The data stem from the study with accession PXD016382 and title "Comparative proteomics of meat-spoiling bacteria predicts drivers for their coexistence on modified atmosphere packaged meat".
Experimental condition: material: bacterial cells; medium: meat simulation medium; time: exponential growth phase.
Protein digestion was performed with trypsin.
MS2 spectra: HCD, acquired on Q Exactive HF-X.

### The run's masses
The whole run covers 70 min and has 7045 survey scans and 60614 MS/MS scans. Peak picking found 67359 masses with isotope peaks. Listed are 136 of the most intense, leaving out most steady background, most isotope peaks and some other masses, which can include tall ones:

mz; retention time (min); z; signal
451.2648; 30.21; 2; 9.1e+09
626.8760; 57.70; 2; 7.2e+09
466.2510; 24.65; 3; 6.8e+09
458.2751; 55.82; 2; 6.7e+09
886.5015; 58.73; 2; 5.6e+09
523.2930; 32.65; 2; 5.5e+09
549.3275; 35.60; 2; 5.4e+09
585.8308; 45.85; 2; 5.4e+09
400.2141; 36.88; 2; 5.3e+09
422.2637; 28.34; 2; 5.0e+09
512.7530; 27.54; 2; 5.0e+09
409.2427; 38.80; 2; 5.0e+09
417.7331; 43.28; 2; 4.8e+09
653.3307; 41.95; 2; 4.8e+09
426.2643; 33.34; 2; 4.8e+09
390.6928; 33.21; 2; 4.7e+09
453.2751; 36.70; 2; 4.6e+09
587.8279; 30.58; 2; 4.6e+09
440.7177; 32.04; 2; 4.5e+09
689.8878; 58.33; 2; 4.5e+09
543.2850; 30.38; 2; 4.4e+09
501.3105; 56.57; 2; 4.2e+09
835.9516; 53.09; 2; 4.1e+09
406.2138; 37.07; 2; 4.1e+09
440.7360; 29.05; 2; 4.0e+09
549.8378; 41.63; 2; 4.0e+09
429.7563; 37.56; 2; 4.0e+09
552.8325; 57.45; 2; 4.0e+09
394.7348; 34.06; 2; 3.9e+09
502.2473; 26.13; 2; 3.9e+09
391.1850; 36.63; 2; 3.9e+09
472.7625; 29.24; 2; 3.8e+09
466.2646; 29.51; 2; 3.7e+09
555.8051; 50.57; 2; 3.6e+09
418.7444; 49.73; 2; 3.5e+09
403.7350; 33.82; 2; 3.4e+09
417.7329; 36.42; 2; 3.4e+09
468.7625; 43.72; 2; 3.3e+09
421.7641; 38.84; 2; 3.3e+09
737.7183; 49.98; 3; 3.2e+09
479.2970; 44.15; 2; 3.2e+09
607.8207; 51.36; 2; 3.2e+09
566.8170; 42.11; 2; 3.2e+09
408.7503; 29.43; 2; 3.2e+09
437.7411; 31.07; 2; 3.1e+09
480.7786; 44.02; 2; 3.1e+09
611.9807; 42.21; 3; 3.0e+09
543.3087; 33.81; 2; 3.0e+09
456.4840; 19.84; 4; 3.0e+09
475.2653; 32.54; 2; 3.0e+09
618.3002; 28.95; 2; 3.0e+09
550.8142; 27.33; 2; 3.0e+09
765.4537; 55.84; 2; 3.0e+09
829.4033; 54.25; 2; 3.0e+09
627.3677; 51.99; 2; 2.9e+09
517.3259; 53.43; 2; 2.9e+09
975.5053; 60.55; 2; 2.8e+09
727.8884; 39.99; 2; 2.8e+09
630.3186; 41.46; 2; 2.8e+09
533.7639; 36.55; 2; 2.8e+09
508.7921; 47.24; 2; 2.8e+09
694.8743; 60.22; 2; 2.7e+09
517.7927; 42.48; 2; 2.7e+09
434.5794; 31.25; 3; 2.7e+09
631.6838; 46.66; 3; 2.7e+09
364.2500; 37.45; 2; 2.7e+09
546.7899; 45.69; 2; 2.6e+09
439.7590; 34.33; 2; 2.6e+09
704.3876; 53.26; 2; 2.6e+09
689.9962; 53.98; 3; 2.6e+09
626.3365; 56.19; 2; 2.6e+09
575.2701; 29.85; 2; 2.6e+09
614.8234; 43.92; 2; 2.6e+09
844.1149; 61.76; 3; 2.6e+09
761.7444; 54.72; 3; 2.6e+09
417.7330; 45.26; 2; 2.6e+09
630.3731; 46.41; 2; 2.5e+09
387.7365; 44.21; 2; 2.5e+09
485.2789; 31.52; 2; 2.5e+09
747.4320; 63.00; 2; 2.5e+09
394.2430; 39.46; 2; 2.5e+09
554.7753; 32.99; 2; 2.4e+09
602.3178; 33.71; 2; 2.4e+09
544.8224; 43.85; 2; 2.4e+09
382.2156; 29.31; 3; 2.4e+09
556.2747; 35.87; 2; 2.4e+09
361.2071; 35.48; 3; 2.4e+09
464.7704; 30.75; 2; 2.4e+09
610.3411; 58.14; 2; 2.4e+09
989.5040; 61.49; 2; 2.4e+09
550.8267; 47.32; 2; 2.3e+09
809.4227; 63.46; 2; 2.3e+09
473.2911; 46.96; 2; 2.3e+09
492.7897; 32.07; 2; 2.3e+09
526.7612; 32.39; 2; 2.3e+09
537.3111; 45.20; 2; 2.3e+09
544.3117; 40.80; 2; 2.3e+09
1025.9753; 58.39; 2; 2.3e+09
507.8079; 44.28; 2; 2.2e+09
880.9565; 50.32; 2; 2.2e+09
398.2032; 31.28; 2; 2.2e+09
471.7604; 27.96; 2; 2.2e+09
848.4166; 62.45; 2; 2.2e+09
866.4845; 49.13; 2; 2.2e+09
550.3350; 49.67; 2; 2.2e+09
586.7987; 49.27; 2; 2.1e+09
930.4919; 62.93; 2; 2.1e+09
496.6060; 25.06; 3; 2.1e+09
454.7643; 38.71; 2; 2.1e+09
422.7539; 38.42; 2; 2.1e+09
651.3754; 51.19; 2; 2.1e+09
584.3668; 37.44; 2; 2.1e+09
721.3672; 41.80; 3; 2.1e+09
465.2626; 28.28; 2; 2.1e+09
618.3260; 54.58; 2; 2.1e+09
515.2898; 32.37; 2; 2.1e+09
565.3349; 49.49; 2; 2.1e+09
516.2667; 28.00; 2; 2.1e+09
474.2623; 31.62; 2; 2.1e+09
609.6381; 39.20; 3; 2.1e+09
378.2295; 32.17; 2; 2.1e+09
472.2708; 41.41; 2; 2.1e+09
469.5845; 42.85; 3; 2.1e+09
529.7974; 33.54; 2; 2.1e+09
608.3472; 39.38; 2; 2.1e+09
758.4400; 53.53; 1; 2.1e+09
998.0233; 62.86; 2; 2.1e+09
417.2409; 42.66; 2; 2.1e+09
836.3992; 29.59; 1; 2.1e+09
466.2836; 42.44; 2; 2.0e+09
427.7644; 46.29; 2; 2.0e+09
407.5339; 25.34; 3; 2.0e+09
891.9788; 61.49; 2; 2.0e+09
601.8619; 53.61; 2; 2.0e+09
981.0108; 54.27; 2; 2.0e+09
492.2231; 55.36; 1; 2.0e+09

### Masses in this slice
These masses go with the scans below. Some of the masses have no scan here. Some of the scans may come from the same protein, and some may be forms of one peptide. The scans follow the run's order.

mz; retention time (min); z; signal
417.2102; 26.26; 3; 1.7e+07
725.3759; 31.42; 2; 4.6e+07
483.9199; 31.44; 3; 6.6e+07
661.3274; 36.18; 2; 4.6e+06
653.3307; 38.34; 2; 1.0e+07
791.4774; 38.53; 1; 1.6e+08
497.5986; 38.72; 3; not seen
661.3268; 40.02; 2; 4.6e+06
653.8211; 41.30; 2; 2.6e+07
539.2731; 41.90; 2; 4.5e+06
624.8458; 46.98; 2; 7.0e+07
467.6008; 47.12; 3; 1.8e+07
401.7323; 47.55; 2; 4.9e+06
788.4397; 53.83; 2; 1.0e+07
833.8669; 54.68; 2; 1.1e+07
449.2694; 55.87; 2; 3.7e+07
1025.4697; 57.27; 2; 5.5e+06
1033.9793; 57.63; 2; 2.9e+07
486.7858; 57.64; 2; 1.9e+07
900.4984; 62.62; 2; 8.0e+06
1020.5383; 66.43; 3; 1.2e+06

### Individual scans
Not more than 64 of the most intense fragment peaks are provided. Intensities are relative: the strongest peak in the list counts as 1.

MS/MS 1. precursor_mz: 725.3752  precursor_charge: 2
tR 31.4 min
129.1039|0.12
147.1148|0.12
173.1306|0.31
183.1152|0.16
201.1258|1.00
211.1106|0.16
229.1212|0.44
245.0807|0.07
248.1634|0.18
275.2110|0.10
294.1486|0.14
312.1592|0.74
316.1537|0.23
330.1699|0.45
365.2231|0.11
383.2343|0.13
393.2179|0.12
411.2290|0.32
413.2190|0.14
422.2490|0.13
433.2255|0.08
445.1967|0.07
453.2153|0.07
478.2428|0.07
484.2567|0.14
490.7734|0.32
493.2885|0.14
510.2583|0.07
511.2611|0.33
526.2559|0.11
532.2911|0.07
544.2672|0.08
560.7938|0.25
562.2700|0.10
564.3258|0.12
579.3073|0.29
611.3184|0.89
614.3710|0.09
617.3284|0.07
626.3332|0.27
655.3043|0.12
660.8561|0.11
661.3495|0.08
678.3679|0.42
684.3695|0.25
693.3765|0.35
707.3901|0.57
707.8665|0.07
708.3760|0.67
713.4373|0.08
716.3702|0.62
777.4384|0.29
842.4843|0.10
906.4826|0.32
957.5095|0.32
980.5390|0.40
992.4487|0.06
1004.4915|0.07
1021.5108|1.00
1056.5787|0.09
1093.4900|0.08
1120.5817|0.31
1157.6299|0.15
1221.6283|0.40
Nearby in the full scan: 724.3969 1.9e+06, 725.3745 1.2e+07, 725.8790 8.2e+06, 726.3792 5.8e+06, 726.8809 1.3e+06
Fragment annotation: 129.10 = y1-H2O | 147.11 = y1 | 201.13 = a2 | 211.11 = b2-H2O | 229.12 = b2 | 245.08 = internal DE | 275.21 = y2 | 312.16 = b3-H2O | 316.15 = internal TVD | 330.17 = b3 | 411.23 = b4-H2O | 422.25 = y3 | 445.20 = internal TVDE | 493.29 = y4 | 511.26 = y9²⁺ | 526.26 = b5-H2O | 544.27 = b5 | 560.79 = y10²⁺ | 564.33 = y5 | 611.32 = y11²⁺ | 614.37 = y6-CH4SO | 655.30 = b6-H2O | 660.86 = y12²⁺ | 678.37 = y6 | 693.38 = precursor-CH4SO²⁺ | 713.44 = y7-CH4SO | 716.37 = precursor-H2O²⁺ | 777.44 = y7 | 842.48 = y8-CH4SO | 906.48 = y8 | 957.51 = y9-CH4SO | 1004.49 = y9-NH3 | 1021.51 = y9 | 1056.58 = y10-CH4SO | 1120.58 = y10 | 1157.63 = y11-CH4SO | 1221.63 = y11
Best match: EVTVDEVNAAM(+15.99)KK
Assignment confidence: 99%
Protein: Glyceraldehyde-3-phosphate dehydrogenase (gap, A0A9Q3XSZ6)

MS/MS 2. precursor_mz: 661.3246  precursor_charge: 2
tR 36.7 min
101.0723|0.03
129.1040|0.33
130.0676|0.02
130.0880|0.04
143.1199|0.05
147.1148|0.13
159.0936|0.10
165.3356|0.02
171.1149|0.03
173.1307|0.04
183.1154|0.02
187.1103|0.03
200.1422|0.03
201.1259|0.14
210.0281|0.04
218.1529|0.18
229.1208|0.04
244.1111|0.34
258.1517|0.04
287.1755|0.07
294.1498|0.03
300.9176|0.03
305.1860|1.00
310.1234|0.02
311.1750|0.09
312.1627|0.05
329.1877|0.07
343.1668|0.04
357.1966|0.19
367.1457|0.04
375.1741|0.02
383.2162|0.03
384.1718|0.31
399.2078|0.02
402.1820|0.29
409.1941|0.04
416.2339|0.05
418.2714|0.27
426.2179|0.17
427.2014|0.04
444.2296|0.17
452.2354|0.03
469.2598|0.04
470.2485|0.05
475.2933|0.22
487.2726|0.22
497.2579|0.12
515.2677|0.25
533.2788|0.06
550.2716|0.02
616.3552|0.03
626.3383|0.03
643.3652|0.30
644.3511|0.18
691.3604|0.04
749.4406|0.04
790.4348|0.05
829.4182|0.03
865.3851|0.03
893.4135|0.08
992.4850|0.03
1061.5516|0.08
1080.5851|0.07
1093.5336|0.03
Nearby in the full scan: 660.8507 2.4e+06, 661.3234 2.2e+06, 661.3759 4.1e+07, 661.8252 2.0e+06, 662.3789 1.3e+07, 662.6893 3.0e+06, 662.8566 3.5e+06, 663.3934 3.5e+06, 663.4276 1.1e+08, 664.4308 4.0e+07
Against scan 1, this peptide measures about 128.10 Da lighter. Recurring here: that scan's b2 and y1. Shifted by that mass: that scan's y3 to 294.15 (y2 here), y6 to 550.27 (y5 here), y9 to 893.41 (y8 here), y10 to 992.49 (y9 here), y11 to 1093.53 (y10 here).
Fragment annotation: 129.10 = y1-H2O | 130.09 = y1-NH3 | 147.11 = y1 | 201.13 = a2 | 229.12 = b2 | 294.15 = y2 | 312.16 = b3-H2O | 550.27 = y5 | 829.42 = y8-CH4SO | 893.41 = y8 | 992.49 = y9 | 1093.53 = y10
Best match: EVTVDEVNAAM(+15.99)K
Assignment confidence: 90%
Protein: Glyceraldehyde-3-phosphate dehydrogenase (gap, A0A9Q3XSZ6)
Apparently also in the isolation window: MKDGVVIMNASR [z=2] - 375.17 = b3 | 691.36 = y6 | 790.43 = y7 | 1061.55 = y10

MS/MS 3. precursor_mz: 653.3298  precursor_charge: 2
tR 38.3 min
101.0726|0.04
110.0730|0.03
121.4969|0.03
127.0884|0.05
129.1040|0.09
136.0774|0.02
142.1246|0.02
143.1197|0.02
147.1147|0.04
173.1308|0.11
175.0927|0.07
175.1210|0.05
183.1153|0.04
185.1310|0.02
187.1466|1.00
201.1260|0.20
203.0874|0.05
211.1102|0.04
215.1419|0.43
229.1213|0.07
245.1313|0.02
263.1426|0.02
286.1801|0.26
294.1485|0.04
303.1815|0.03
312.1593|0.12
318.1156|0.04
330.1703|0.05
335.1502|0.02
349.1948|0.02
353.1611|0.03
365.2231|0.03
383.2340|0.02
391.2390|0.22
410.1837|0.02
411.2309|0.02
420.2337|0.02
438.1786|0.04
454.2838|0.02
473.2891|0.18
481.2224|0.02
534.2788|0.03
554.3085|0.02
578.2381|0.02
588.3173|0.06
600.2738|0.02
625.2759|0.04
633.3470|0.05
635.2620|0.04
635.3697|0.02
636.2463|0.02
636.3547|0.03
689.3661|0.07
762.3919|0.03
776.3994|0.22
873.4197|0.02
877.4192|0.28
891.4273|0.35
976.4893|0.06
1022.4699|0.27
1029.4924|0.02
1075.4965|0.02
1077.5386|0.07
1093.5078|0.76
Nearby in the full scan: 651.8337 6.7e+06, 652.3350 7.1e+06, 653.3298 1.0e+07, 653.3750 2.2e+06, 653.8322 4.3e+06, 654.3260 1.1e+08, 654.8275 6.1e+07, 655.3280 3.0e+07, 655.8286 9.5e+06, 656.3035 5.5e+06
Against scan 2, this peptide measures about 15.99 Da lighter. Shared peaks include scan 2's b2 and y1. Shifted by that mass: that scan's y5 to 534.28, y8 to 877.42, y9 to 976.49, y10 to 1077.54.
Fragment annotation: 129.10 = y1-H2O | 147.11 = y1 | 201.13 = a2 | 211.11 = b2-H2O | 229.12 = b2 | 312.16 = b3-H2O | 330.17 = b3 | 349.19 = y3 | 411.23 = b4-H2O | 420.23 = y4 | 534.28 = y5 | 633.35 = y6 | 762.39 = y7 | 877.42 = y8 | 976.49 = y9 | 1077.54 = y10
Best match: EVTVDEVNAAMK
Assignment confidence: 99%
Protein: Glyceraldehyde-3-phosphate dehydrogenase (gap, A0A9Q3XSZ6)
Apparently also in the isolation window: TIAMDSTDGLQR [z=2] - 175.12 = y1 | 215.14 = b2 | 286.18 = b3 | 303.18 = y2 | 473.29 = y4 | 588.32 = y5 | 689.37 = y6 | 776.40 = y7 | 891.43 = y8 | 1022.47 = y9 | 1093.51 = y10

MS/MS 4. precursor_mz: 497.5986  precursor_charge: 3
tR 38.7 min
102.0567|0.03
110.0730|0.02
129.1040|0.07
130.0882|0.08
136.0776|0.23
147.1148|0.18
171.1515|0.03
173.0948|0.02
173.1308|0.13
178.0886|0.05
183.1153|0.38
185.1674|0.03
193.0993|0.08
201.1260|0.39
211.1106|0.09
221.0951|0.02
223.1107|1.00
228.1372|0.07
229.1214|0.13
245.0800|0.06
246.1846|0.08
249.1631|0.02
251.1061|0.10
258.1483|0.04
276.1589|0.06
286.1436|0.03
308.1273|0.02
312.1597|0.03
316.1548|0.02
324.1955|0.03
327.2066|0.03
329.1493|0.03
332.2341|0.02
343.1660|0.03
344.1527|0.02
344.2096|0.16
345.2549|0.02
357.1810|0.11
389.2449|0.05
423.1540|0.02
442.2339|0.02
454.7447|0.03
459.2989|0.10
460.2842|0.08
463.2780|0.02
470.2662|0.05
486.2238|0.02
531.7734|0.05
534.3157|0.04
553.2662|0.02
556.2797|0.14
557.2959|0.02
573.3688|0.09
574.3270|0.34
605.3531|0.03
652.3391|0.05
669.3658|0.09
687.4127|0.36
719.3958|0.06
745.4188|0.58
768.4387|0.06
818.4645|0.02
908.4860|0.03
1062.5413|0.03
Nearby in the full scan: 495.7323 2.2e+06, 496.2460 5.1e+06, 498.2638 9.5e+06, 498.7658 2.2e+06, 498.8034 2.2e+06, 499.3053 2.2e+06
Relative to scan 1, this peptide measures about 41.04 Da heavier. The peaks in common include scan 1's b2 and y1. Moved by the same mass: scan 1's y3 to 463.28, y4 to 534.32, y5 to 605.35, y6 to 719.40, y7 to 818.46.
Fragment annotation: 102.06 = a1 | 129.10 = y1-H2O | 130.09 = y1-NH3 | 147.11 = y1 | 201.13 = a2 | 211.11 = b2-H2O | 229.12 = b2 | 312.16 = b3-H2O | 332.23 = y2 | 463.28 = y3 | 531.77 = y9²⁺ | 534.32 = y4 | 605.35 = y5 | 719.40 = y6 | 818.46 = y7 | 1062.54 = y9
Best match: EVTVDEVNAAMK(+57.02)K
Assignment confidence: 85%
Protein: Glyceraldehyde-3-phosphate dehydrogenase (gap, A0A9Q3XSZ6)

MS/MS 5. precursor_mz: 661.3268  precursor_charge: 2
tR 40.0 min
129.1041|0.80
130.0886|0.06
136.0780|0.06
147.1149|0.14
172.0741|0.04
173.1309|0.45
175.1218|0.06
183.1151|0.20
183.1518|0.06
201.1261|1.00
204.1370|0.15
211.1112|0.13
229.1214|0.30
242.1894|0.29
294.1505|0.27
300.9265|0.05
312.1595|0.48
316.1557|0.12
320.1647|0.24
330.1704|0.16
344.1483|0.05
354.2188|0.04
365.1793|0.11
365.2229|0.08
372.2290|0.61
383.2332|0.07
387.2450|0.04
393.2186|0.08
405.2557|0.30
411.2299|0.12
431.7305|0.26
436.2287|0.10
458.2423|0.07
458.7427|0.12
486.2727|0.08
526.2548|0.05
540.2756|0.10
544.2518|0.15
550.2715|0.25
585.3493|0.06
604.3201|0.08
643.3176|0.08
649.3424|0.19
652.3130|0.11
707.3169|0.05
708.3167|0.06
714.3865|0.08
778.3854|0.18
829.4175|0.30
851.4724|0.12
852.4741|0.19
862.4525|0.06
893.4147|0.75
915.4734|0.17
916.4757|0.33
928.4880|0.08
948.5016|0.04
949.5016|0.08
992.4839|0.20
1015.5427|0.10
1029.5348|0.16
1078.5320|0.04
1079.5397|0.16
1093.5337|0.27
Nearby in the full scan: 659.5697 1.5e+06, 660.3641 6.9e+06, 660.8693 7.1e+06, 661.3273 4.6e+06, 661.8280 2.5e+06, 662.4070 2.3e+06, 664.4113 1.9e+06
The same precursor as scan 2, but 3 min later. The peaks in common include scan 2's b2, y1, y2, y5, y8, y9 and y10.
Fragment annotation: 129.10 = y1-H2O | 130.09 = y1-NH3 | 147.11 = y1 | 201.13 = a2 | 211.11 = b2-H2O | 229.12 = b2 | 294.15 = y2 | 312.16 = b3-H2O | 316.16 = internal TVD | 330.17 = b3 | 344.15 = internal VDE | 411.23 = b4-H2O | 436.23 = y4 | 486.27 = y5-CH4SO | 526.25 = b5-H2O | 550.27 = y5 | 649.34 = y6 | 714.39 = y7-CH4SO | 778.39 = y7 | 829.42 = y8-CH4SO | 893.41 = y8 | 928.49 = y9-CH4SO | 992.48 = y9 | 1029.53 = y10-CH4SO | 1093.53 = y10
Best match: EVTVDEVNAAM(+15.99)K
Assignment confidence: 99%
Protein: Glyceraldehyde-3-phosphate dehydrogenase (gap, A0A9Q3XSZ6)
Apparently also in the isolation window: IKYPM(+15.99)LADPAGK [z=2] - 204.14 = y2 | 242.19 = b2 | 372.23 = y4 | 405.26 = b3 | 915.47 = y9 | 948.50 = b8 | 1078.53 = y10

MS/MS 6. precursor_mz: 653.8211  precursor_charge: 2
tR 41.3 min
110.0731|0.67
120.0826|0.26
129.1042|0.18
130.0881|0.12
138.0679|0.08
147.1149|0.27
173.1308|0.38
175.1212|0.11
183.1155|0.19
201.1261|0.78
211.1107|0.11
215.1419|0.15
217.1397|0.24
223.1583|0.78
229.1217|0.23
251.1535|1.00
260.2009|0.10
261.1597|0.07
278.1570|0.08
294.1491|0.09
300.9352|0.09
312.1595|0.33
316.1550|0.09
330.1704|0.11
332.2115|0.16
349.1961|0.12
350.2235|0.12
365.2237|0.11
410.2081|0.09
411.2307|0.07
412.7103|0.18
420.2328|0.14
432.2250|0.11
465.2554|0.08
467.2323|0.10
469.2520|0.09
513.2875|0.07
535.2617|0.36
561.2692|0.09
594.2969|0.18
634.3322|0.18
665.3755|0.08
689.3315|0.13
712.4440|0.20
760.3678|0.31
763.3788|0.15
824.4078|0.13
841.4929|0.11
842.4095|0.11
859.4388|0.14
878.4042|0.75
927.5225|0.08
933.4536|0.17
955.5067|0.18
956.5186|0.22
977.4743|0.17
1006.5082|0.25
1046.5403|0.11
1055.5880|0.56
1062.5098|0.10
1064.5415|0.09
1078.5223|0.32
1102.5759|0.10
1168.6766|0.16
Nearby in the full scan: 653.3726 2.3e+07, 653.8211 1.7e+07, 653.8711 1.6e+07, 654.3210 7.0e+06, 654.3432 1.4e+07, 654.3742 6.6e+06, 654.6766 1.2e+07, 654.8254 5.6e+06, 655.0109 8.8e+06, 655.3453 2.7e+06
Relative to scan 3, the neutral mass is about 0.98 Da heavier. Recurring here: scan 3's b2, b3, y1, y3 and y4. Shifted by that mass: scan 3's y5 to 535.26, y6 to 634.33, y7 to 763.38, y8 to 878.40, y9 to 977.47.
Fragment annotation: 129.10 = y1-H2O | 130.09 = y1-NH3 | 147.11 = y1 | 201.13 = a2 | 211.11 = b2-H2O | 229.12 = b2 | 278.16 = y2 | 312.16 = b3-H2O | 316.16 = internal TVD | 330.17 = b3 | 349.20 = y3 | 411.23 = b4-H2O | 420.23 = y4 | 535.26 = y5 | 634.33 = y6 | 763.38 = y7 | 878.40 = y8 | 977.47 = y9 | 1078.52 = y10
Best match: EVTVDEVN(+0.98)AAMK
Assignment confidence: 99%
Protein: Glyceraldehyde-3-phosphate dehydrogenase (gap, A0A9Q3XSZ6)

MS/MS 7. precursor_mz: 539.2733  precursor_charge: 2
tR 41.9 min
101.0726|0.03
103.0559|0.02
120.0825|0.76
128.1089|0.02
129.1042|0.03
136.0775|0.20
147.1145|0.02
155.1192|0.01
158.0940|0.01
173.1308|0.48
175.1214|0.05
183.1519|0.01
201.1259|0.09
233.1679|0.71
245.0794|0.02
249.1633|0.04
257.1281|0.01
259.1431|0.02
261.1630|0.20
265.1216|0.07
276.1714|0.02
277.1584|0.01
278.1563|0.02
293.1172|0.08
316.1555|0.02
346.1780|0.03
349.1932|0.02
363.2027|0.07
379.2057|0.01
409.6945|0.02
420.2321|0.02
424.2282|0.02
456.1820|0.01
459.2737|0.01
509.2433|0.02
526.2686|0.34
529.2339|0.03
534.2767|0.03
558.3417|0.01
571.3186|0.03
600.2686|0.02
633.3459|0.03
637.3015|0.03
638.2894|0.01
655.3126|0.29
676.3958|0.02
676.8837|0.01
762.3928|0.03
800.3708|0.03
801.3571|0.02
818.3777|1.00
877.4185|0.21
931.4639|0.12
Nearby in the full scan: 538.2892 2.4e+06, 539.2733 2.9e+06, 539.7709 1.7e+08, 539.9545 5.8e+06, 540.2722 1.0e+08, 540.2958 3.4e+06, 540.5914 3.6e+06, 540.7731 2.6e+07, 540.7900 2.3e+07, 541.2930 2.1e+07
Relative to scan 3, this peptide measures about 228.11 Da lighter. The peaks in common include that scan's y1, y3, y4, y5, y6, y7 and y8.
Fragment annotation: 129.10 = y1-H2O | 147.11 = y1 | 173.13 = a2 | 201.13 = b2 | 278.16 = y2 | 316.16 = b3 | 349.19 = y3 | 420.23 = y4 | 534.28 = y5 | 633.35 = y6 | 762.39 = y7 | 877.42 = y8
Best match: TVDEVNAAMK
Assignment confidence: 99%
Protein: Glyceraldehyde-3-phosphate dehydrogenase (gap, A0A9Q3XSZ6)

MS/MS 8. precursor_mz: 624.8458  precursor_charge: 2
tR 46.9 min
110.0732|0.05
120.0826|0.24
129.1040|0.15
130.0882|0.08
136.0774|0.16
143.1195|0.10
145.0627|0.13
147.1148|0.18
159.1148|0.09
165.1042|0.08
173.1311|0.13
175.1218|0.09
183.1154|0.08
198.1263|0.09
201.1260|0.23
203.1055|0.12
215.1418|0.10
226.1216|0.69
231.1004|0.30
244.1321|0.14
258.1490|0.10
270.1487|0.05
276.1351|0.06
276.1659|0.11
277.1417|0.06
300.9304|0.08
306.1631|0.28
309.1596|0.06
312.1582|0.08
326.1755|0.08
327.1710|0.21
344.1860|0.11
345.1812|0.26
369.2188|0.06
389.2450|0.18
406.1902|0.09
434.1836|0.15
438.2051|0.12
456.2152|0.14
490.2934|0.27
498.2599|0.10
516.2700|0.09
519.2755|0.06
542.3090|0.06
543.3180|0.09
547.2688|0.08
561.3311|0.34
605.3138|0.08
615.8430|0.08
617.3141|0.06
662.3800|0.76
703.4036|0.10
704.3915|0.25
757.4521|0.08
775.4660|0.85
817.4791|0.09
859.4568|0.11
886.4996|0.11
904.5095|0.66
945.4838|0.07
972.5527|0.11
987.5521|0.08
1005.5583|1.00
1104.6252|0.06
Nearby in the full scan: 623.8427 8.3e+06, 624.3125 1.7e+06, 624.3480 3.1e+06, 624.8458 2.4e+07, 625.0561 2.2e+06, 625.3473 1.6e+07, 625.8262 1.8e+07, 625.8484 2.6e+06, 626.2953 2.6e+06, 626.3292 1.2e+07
Fragment annotation: 129.10 = y1-H2O | 130.09 = y1-NH3 | 145.06 = b2 | 147.11 = y1 | 173.13 = internal VT-CO | 183.12 = internal VT-H2O | 201.13 = internal VT | 203.11 = internal TE-CO | 215.14 = internal LT | 226.12 = b3-H2O | 231.10 = internal TE | 244.13 = b3 | 258.15 = y2-H2O | 326.18 = internal TEL-H2O | 327.17 = b4-H2O | 344.19 = internal TEL | 345.18 = b4 | 389.25 = y3 | 456.22 = b5-H2O | 490.29 = y4 | 543.32 = y5-H2O | 561.33 = y5 | 615.84 = precursor-H2O²⁺ | 662.38 = y6 | 757.45 = y7-H2O | 775.47 = y7 | 886.50 = y8-H2O | 904.51 = y8 | 987.55 = y9-H2O | 1005.56 = y9 | 1104.63 = y10
Best match: GSVTELTATLEK
Assignment confidence: 99%
Protein: Glyceraldehyde-3-phosphate dehydrogenase (gap, A0A9Q3XSZ6)

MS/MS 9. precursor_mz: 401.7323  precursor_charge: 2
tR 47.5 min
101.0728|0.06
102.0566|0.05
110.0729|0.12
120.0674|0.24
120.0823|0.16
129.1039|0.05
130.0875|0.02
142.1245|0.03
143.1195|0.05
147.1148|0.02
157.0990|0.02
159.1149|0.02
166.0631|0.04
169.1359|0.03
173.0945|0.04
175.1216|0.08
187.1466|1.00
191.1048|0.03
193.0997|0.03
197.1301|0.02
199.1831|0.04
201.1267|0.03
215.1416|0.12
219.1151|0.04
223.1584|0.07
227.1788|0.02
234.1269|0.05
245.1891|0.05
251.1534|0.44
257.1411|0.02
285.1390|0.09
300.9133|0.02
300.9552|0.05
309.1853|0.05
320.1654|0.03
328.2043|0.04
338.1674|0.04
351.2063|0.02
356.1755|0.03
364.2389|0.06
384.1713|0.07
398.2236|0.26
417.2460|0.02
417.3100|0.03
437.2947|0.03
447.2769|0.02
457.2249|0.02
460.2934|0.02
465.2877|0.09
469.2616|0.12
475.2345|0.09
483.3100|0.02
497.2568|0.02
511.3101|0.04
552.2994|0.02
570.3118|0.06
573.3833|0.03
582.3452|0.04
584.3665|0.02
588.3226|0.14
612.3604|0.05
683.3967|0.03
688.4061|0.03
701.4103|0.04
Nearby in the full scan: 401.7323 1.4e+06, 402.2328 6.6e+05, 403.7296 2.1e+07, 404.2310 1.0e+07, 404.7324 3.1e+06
Fragment annotation: 102.06 = y1-H2O | 110.07 = H immonium | 120.07 = y1 | 120.08 = F immonium | 173.09 = y2-H2O | 187.15 = a2 | 191.10 = y2 | 197.13 = b2-H2O | 199.18 = internal LL-CO | 215.14 = b2 | 219.12 = internal FA | 223.16 = internal LH-CO | 227.18 = internal LL | 251.15 = internal LH | 257.14 = internal HF-CO | 285.14 = internal HF | 320.17 = y3-H2O | 351.21 = y6²⁺ | 356.18 = internal HFA | 364.24 = internal LLH | 398.22 = internal LHF | 437.29 = a4 | 447.28 = b4-H2O | 457.22 = y4-H2O | 465.29 = b4 | 469.26 = internal LHFA | 475.23 = y4 | 511.31 = internal LLHF | 570.31 = y5-H2O | 584.37 = a5 | 588.32 = y5 | 612.36 = b5 | 683.40 = b6 | 701.41 = y6
Best match: TLLHFAT
Assignment confidence: 99%
Protein: Glyceraldehyde-3-phosphate dehydrogenase (gap, A0A9Q3XSZ6)

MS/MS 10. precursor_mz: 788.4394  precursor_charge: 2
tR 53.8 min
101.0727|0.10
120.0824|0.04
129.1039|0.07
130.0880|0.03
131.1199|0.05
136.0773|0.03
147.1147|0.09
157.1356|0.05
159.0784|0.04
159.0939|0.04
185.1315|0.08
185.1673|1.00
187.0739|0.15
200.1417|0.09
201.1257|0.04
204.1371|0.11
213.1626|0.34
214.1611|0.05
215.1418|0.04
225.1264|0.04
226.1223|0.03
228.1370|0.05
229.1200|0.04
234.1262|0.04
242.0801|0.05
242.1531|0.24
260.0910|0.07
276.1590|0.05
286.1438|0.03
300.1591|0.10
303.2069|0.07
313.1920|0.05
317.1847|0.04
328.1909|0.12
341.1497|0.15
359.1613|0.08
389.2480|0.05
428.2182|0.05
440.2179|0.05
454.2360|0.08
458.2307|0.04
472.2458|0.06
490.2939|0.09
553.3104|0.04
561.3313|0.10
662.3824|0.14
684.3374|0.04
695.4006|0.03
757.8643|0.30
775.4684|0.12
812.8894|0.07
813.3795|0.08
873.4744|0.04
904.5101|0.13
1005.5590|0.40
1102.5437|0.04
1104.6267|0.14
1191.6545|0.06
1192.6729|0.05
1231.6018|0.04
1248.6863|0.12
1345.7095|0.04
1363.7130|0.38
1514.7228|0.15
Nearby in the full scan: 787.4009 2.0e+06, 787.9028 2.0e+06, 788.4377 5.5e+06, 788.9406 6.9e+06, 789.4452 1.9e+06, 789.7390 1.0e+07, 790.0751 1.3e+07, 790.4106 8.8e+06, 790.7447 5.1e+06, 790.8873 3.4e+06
Relative to scan 8, the neutral mass is about 327.19 Da heavier. The peaks in common include that scan's y3, y4, y5, y6, y7, y8, y9 and y10. Shifted by that mass: that scan's b2 to 472.25 (b5 here).
Fragment annotation: 129.10 = y1-H2O | 130.09 = y1-NH3 | 147.11 = y1 | 185.17 = a2 | 201.13 = internal VT | 213.16 = b2 | 215.14 = internal LT | 229.12 = internal ID | 242.08 = internal DGS-H2O | 260.09 = internal DGS | 276.16 = y2 | 286.14 = internal IDG | 328.19 = b3 | 359.16 = internal DGSV | 389.25 = y3 | 454.24 = b5-H2O | 472.25 = b5 | 490.29 = y4 | 553.31 = b6-H2O | 561.33 = y5 | 662.38 = y6 | 775.47 = y7 | 904.51 = y8 | 1005.56 = y9 | 1104.63 = y10 | 1191.65 = y11 | 1248.69 = y12 | 1345.71 = y13-H2O | 1363.71 = y13
Best match: VIDGSVTELTATLEK
Assignment confidence: 99%
Protein: Glyceraldehyde-3-phosphate dehydrogenase (gap, A0A9Q3XSZ6)

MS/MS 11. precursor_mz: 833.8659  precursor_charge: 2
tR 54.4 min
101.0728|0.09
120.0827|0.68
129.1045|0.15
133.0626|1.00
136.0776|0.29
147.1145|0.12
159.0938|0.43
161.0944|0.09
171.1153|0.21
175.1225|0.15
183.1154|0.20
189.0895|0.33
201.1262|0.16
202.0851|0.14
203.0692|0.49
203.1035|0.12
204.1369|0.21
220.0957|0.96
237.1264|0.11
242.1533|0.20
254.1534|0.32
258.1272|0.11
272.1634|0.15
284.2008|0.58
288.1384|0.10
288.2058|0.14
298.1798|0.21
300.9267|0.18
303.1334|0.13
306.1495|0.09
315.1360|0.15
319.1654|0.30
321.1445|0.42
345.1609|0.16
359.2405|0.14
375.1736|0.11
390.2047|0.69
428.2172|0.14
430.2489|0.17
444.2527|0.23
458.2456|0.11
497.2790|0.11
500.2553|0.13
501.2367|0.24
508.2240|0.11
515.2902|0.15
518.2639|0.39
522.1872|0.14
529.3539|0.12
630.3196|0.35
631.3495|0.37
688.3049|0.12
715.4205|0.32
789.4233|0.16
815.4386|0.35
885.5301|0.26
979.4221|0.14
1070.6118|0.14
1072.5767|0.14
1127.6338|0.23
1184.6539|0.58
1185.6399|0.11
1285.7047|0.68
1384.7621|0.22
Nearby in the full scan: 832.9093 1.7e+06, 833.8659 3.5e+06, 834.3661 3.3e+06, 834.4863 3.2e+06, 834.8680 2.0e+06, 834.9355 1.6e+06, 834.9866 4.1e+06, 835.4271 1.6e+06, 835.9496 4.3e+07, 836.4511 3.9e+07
Fragment annotation: 120.08 = F immonium | 133.06 = y1 | 136.08 = Y immonium | 159.09 = W immonium | 183.12 = b2-H2O | 201.13 = b2 | 202.09 = y2-H2O | 203.07 = y2-NH3 | 220.10 = y2 | 254.15 = b3-H2O | 272.16 = b3 | 288.14 = internal GFT-H2O | 303.13 = y3-H2O | 306.15 = internal GFT | 321.14 = y3 | 345.16 = internal SAW | 430.25 = a4 | 458.25 = b4 | 508.22 = internal SAWY | 522.19 = internal YDNE | 688.30 = y6 | 979.42 = b8
Best match: ISAWYDNEYGFTSN
Assignment confidence: 99%
Protein: Glyceraldehyde-3-phosphate dehydrogenase (gap, A0A9Q3XSZ6)

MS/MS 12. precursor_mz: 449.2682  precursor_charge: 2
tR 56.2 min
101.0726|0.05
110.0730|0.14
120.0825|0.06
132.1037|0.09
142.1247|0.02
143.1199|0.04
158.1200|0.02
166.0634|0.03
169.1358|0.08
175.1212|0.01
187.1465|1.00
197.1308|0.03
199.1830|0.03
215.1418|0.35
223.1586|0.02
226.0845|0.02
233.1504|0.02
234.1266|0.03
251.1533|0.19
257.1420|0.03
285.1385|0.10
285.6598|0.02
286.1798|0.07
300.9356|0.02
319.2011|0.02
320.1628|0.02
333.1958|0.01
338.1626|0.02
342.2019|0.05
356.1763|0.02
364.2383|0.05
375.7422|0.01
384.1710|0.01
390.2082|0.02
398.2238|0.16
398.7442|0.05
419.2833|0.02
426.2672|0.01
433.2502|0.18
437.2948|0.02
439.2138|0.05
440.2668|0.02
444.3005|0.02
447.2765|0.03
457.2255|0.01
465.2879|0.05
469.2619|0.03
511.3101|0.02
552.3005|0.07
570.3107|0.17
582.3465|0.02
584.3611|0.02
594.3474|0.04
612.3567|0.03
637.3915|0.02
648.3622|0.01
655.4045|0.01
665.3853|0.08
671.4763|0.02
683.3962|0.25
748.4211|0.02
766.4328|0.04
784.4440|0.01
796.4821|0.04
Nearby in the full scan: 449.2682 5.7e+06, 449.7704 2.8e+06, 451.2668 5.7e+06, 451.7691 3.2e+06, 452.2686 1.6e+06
Fragment annotation: nothing assigned
Best match: unassigned

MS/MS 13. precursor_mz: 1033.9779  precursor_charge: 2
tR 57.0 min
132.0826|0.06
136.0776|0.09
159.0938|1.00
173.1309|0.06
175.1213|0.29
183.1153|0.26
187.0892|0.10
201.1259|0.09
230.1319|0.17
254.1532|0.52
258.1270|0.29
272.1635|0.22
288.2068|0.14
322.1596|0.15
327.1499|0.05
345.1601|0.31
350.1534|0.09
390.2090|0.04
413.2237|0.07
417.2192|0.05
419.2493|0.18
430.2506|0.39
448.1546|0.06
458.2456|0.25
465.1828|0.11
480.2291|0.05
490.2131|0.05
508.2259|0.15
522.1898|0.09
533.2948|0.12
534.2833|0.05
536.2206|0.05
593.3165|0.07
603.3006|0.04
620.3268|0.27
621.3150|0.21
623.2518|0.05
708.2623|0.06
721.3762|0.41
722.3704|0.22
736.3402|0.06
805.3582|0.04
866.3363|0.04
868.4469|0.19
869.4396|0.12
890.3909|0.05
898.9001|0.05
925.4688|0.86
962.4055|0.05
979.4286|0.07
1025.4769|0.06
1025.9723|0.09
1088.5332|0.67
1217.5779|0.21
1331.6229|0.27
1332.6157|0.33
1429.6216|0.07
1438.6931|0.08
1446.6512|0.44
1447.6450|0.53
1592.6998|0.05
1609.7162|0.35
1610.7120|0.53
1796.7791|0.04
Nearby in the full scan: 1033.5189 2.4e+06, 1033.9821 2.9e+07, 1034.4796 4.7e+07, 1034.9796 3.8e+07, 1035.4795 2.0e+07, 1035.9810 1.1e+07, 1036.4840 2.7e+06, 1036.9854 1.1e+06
Against scan 11, this peptide measures about 400.22 Da heavier. The peaks in common include scan 11's b2, b3, b4 and b8. Moved by the same mass: scan 11's y1 to 533.29 (y4 here), y2 to 620.33 (y5 here), y3 to 721.38 (y6 here), y6 to 1088.53 (y9 here).
Fragment annotation: 136.08 = Y immonium | 159.09 = W immonium | 173.13 = a2 | 175.12 = y1 | 183.12 = b2-H2O | 201.13 = b2 | 230.13 = internal AW-CO | 254.15 = b3-H2O | 258.13 = internal AW | 272.16 = b3 | 288.21 = y2 | 322.16 = internal WY-CO | 327.15 = internal SAW-H2O | 345.16 = internal SAW | 350.15 = internal WY | 419.25 = y3 | 430.25 = a4 | 458.25 = b4 | 465.18 = internal WYD | 508.23 = internal SAWY | 522.19 = internal YDNE | 533.29 = y4 | 536.22 = internal AWYD | 593.32 = a5 | 603.30 = b5-H2O | 620.33 = y5 | 621.32 = b5 | 721.38 = y6 | 736.34 = b6 | 805.36 = y13²⁺ | 868.45 = y7 | 925.47 = y8 | 962.41 = b8-NH3 | 979.43 = b8 | 1025.48 = precursor-NH3²⁺ | 1025.97 = precursor-NH3²⁺+i | 1088.53 = y9 | 1217.58 = y10 | 1331.62 = y11 | 1332.62 = y11+i | 1429.62 = b12-H2O | 1446.65 = y12 | 1447.65 = b12 | 1592.70 = y13-NH3 | 1609.72 = y13 | 1610.71 = y13+i
Best match: ISAWYDNEYGFTSNMIR
Assignment confidence: 99%
Protein: Glyceraldehyde-3-phosphate dehydrogenase (gap, A0A9Q3XSZ6)

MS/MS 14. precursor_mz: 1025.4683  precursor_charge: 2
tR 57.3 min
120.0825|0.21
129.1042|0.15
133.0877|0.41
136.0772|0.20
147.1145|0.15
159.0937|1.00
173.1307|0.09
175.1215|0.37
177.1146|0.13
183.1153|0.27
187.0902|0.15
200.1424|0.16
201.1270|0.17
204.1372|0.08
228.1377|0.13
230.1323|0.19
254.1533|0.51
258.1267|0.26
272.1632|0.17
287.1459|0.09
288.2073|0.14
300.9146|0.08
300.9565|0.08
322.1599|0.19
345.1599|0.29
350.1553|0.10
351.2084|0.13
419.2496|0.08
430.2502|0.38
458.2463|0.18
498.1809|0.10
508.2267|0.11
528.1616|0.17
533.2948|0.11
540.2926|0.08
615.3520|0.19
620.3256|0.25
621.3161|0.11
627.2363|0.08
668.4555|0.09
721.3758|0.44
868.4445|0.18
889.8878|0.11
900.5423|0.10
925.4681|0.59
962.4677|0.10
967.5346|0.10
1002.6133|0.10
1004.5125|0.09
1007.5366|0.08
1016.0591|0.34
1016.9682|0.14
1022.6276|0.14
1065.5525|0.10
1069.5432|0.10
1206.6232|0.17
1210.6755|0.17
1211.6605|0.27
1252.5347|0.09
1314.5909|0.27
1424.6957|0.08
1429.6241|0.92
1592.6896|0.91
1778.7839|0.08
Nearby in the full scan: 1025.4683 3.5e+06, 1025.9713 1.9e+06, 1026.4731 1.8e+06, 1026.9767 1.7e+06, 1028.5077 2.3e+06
Compared with scan 13, the neutral mass is about 17.02 Da lighter. Shared peaks include scan 13's y1, y2, y3, y4, y5, y6, y7 and y8. Moved by the same mass: that scan's y11 to 1314.59, y12 to 1429.62, y13 to 1592.69.
Fragment annotation: 120.08 = F immonium | 136.08 = Y immonium | 159.09 = W immonium | 173.13 = a2 | 175.12 = y1 | 183.12 = b2-H2O | 201.13 = b2 | 230.13 = internal AW-CO | 254.15 = b3-H2O | 258.13 = internal AW | 272.16 = b3 | 288.21 = y2 | 322.16 = internal WY-CO | 345.16 = internal SAW | 350.16 = internal WY | 419.25 = y3 | 430.25 = a4 | 458.25 = b4 | 508.23 = internal SAWY | 533.29 = y4 | 620.33 = y5 | 621.32 = b5 | 721.38 = y6 | 868.44 = y7 | 889.89 = y14²⁺ | 925.47 = y8 | 1314.59 = y11 | 1429.62 = y12 | 1592.69 = y13 | 1778.78 = y14
Best match: ISAWYDN(-17.03)EYGFTSNMIR
Assignment confidence: 70%
Protein: Glyceraldehyde-3-phosphate dehydrogenase (gap, A0A9Q3XSZ6), if the peptide is right

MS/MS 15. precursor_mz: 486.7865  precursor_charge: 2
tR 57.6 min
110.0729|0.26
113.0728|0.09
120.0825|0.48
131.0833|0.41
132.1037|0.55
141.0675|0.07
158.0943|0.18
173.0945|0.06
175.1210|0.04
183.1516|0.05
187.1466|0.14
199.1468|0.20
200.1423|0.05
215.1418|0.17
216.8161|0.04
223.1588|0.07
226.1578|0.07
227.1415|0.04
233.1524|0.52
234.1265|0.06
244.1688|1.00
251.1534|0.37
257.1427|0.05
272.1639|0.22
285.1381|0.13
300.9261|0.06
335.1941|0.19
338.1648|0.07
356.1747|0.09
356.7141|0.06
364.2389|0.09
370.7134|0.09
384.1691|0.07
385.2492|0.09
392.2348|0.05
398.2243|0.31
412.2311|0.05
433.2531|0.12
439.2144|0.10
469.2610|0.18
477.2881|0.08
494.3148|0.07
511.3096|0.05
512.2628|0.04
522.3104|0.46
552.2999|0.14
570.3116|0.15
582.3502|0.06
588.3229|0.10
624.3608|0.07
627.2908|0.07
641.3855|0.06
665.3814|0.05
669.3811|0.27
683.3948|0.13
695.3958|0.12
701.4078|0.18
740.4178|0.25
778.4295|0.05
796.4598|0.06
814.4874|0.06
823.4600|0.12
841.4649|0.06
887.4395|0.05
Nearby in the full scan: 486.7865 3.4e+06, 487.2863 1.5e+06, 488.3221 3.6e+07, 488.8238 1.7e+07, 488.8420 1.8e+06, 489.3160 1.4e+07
Fragment annotation: 110.07 = H immonium | 120.08 = F immonium | 131.08 = a1 | 132.10 = y1 | 173.09 = internal AT | 215.14 = y2-H2O | 223.16 = internal LH-CO | 233.15 = y2 | 244.17 = a2 | 251.15 = internal LH | 257.14 = internal HF-CO | 272.16 = b2 | 285.14 = internal HF | 335.19 = b5²⁺ | 356.17 = internal HFA | 364.24 = internal LLH | 370.71 = b6²⁺ | 385.25 = b3 | 398.22 = internal LHF | 412.23 = b7-H2O²⁺ | 433.25 = y4-H2O | 469.26 = internal LHFA | 494.31 = a4 | 511.31 = internal LLHF | 522.31 = b4 | 570.31 = y5-H2O | 588.32 = y5 | 641.39 = a5 | 669.38 = b5 | 683.39 = y6-H2O | 701.41 = y6 | 740.42 = b6 | 814.49 = y7 | 823.46 = b7-H2O | 841.46 = b7
Best match: (+57.02)-TLLHFATL
Assignment confidence: 85%
Protein: Glyceraldehyde-3-phosphate dehydrogenase (gap, A0A9Q3XSZ6)

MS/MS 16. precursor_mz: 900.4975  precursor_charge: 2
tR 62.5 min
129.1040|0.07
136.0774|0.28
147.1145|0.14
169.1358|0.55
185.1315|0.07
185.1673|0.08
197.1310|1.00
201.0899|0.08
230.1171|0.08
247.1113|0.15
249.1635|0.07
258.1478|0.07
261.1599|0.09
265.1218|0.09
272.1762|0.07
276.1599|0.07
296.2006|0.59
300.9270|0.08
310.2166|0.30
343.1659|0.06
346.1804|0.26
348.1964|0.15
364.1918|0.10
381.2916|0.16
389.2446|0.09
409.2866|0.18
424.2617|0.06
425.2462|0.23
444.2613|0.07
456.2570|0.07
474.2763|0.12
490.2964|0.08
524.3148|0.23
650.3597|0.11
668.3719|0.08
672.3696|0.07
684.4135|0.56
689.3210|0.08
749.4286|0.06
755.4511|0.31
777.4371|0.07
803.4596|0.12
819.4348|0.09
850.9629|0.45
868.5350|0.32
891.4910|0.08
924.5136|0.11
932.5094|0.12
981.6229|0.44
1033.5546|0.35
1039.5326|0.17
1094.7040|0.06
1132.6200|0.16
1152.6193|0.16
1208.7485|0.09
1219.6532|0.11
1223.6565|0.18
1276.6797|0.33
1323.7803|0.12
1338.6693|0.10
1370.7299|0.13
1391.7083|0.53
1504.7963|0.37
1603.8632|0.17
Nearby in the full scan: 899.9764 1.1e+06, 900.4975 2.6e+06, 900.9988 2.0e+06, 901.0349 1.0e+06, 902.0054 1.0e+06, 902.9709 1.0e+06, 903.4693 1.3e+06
Against scan 10, this peptide measures about 224.12 Da heavier. The peaks in common include that scan's y1, y2, y3 and y4.
Fragment annotation: 129.10 = y1-H2O | 147.11 = y1 | 169.14 = a2 | 197.13 = b2 | 201.09 = internal T(+27.99)A | 258.15 = y2-H2O | 276.16 = y2 | 296.20 = b3 | 310.22 = internal PVI | 381.29 = a4 | 389.24 = y3 | 409.29 = b4 | 425.25 = internal PVID | 490.30 = y4 | 524.31 = b5 | 650.36 = b7-H2O | 668.37 = b7 | 672.37 = y6-H2O | 749.43 = b8-H2O | 803.46 = y7 | 850.96 = y16²⁺ | 891.49 = precursor-H2O²⁺ | 932.51 = y8 | 1033.55 = y9 | 1132.62 = y10 | 1219.65 = y11 | 1276.68 = y12 | 1391.71 = y13 | 1504.80 = y14 | 1603.86 = y15
Best match: VPVIDGSVTELT(+27.99)ATLEK
Assignment confidence: 80%
Close rivals: VPVIDGSVTELTAT(+27.99)LEK, 5%
The peaks do not settle the modification site.
Protein: Glyceraldehyde-3-phosphate dehydrogenase (gap, A0A9Q3XSZ6)

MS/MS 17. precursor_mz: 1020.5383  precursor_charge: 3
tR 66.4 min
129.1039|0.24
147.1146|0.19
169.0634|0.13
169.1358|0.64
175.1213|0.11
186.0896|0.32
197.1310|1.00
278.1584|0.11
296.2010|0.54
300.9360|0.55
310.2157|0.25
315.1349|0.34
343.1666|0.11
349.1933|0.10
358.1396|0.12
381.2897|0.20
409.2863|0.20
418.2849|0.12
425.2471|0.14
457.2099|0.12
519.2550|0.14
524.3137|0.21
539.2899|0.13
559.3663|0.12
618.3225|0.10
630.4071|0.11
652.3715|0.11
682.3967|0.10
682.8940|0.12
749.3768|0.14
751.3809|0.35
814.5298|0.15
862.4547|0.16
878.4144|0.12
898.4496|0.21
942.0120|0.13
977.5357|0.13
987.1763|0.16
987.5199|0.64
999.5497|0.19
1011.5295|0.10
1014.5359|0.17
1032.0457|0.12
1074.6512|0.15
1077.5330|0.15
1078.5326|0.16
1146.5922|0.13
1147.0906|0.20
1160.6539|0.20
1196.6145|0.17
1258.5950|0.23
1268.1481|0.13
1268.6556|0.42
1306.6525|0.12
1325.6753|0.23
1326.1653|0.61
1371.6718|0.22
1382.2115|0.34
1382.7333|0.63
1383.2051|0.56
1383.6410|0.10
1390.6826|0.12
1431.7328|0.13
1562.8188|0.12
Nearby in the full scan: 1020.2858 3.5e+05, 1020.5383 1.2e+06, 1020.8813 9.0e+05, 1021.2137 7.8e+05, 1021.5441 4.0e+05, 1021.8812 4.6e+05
Against scan 6, this peptide measures about 1752.97 Da heavier. Recurring here: that scan's y1, y2, y3 and y10.
Fragment annotation: 129.10 = y1-H2O | 147.11 = y1 | 169.14 = a2 | 197.13 = b2 | 278.16 = y2 | 296.20 = b3 | 310.22 = internal PVI | 349.19 = y3 | 381.29 = a4 | 409.29 = b4 | 425.25 = internal PVID | 524.31 = b5 | 942.01 = b18²⁺ | 987.52 = y28³⁺ | 1014.54 = precursor-H2O³⁺ | 1032.05 = y19²⁺ | 1078.53 = y10 | 1147.09 = y21²⁺ | 1196.61 = y22²⁺ | 1268.66 = y24²⁺ | 1326.17 = y25²⁺ | 1382.73 = b27-H2O²⁺
Best match: VPVIDGSVTELTATLEKEVTVDEVN(+0.98)AAMK
Assignment confidence: 80%
Protein: Glyceraldehyde-3-phosphate dehydrogenase (gap, A0A9Q3XSZ6), if the peptide is right

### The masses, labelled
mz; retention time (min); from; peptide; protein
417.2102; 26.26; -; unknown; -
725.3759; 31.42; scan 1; EVTVDEVNAAM(+15.99)KK; gap
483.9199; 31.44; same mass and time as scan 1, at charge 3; EVTVDEVNAAM(+15.99)KK; gap
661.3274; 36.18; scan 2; EVTVDEVNAAM(+15.99)K; gap
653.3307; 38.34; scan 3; EVTVDEVNAAMK; gap
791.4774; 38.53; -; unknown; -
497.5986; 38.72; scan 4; EVTVDEVNAAMK(+57.02)K; gap
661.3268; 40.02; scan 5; EVTVDEVNAAM(+15.99)K; gap
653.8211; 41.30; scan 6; EVTVDEVN(+0.98)AAMK; gap
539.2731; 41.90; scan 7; TVDEVNAAMK; gap
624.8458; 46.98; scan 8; GSVTELTATLEK; gap
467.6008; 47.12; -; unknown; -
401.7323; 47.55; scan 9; TLLHFAT; gap
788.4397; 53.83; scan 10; VIDGSVTELTATLEK; gap
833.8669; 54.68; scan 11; ISAWYDNEYGFTSN; gap
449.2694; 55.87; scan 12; unknown; -
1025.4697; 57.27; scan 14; ISAWYDN(-17.03)EYGFTSNMIR (uncertain); gap, if the peptide is right
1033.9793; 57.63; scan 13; ISAWYDNEYGFTSNMIR; gap
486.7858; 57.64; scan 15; (+57.02)-TLLHFATL; gap
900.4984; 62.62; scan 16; VPVIDGSVTELT(+27.99)ATLEK (site uncertain); gap
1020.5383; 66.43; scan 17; VPVIDGSVTELTATLEKEVTVDEVN(+0.98)AAMK (uncertain); gap, if the peptide is right

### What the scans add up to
- Scans 1, 2, 3, 4, 5, 6, 7, 8, 9, 10, 11, 13, 15 and 16: 10 peptides of Glyceraldehyde-3-phosphate dehydrogenase (gap, A0A9Q3XSZ6). These scans cover residues 240-269 and 314-338 of its 338 residues. Scans 14 and 17 may belong here too.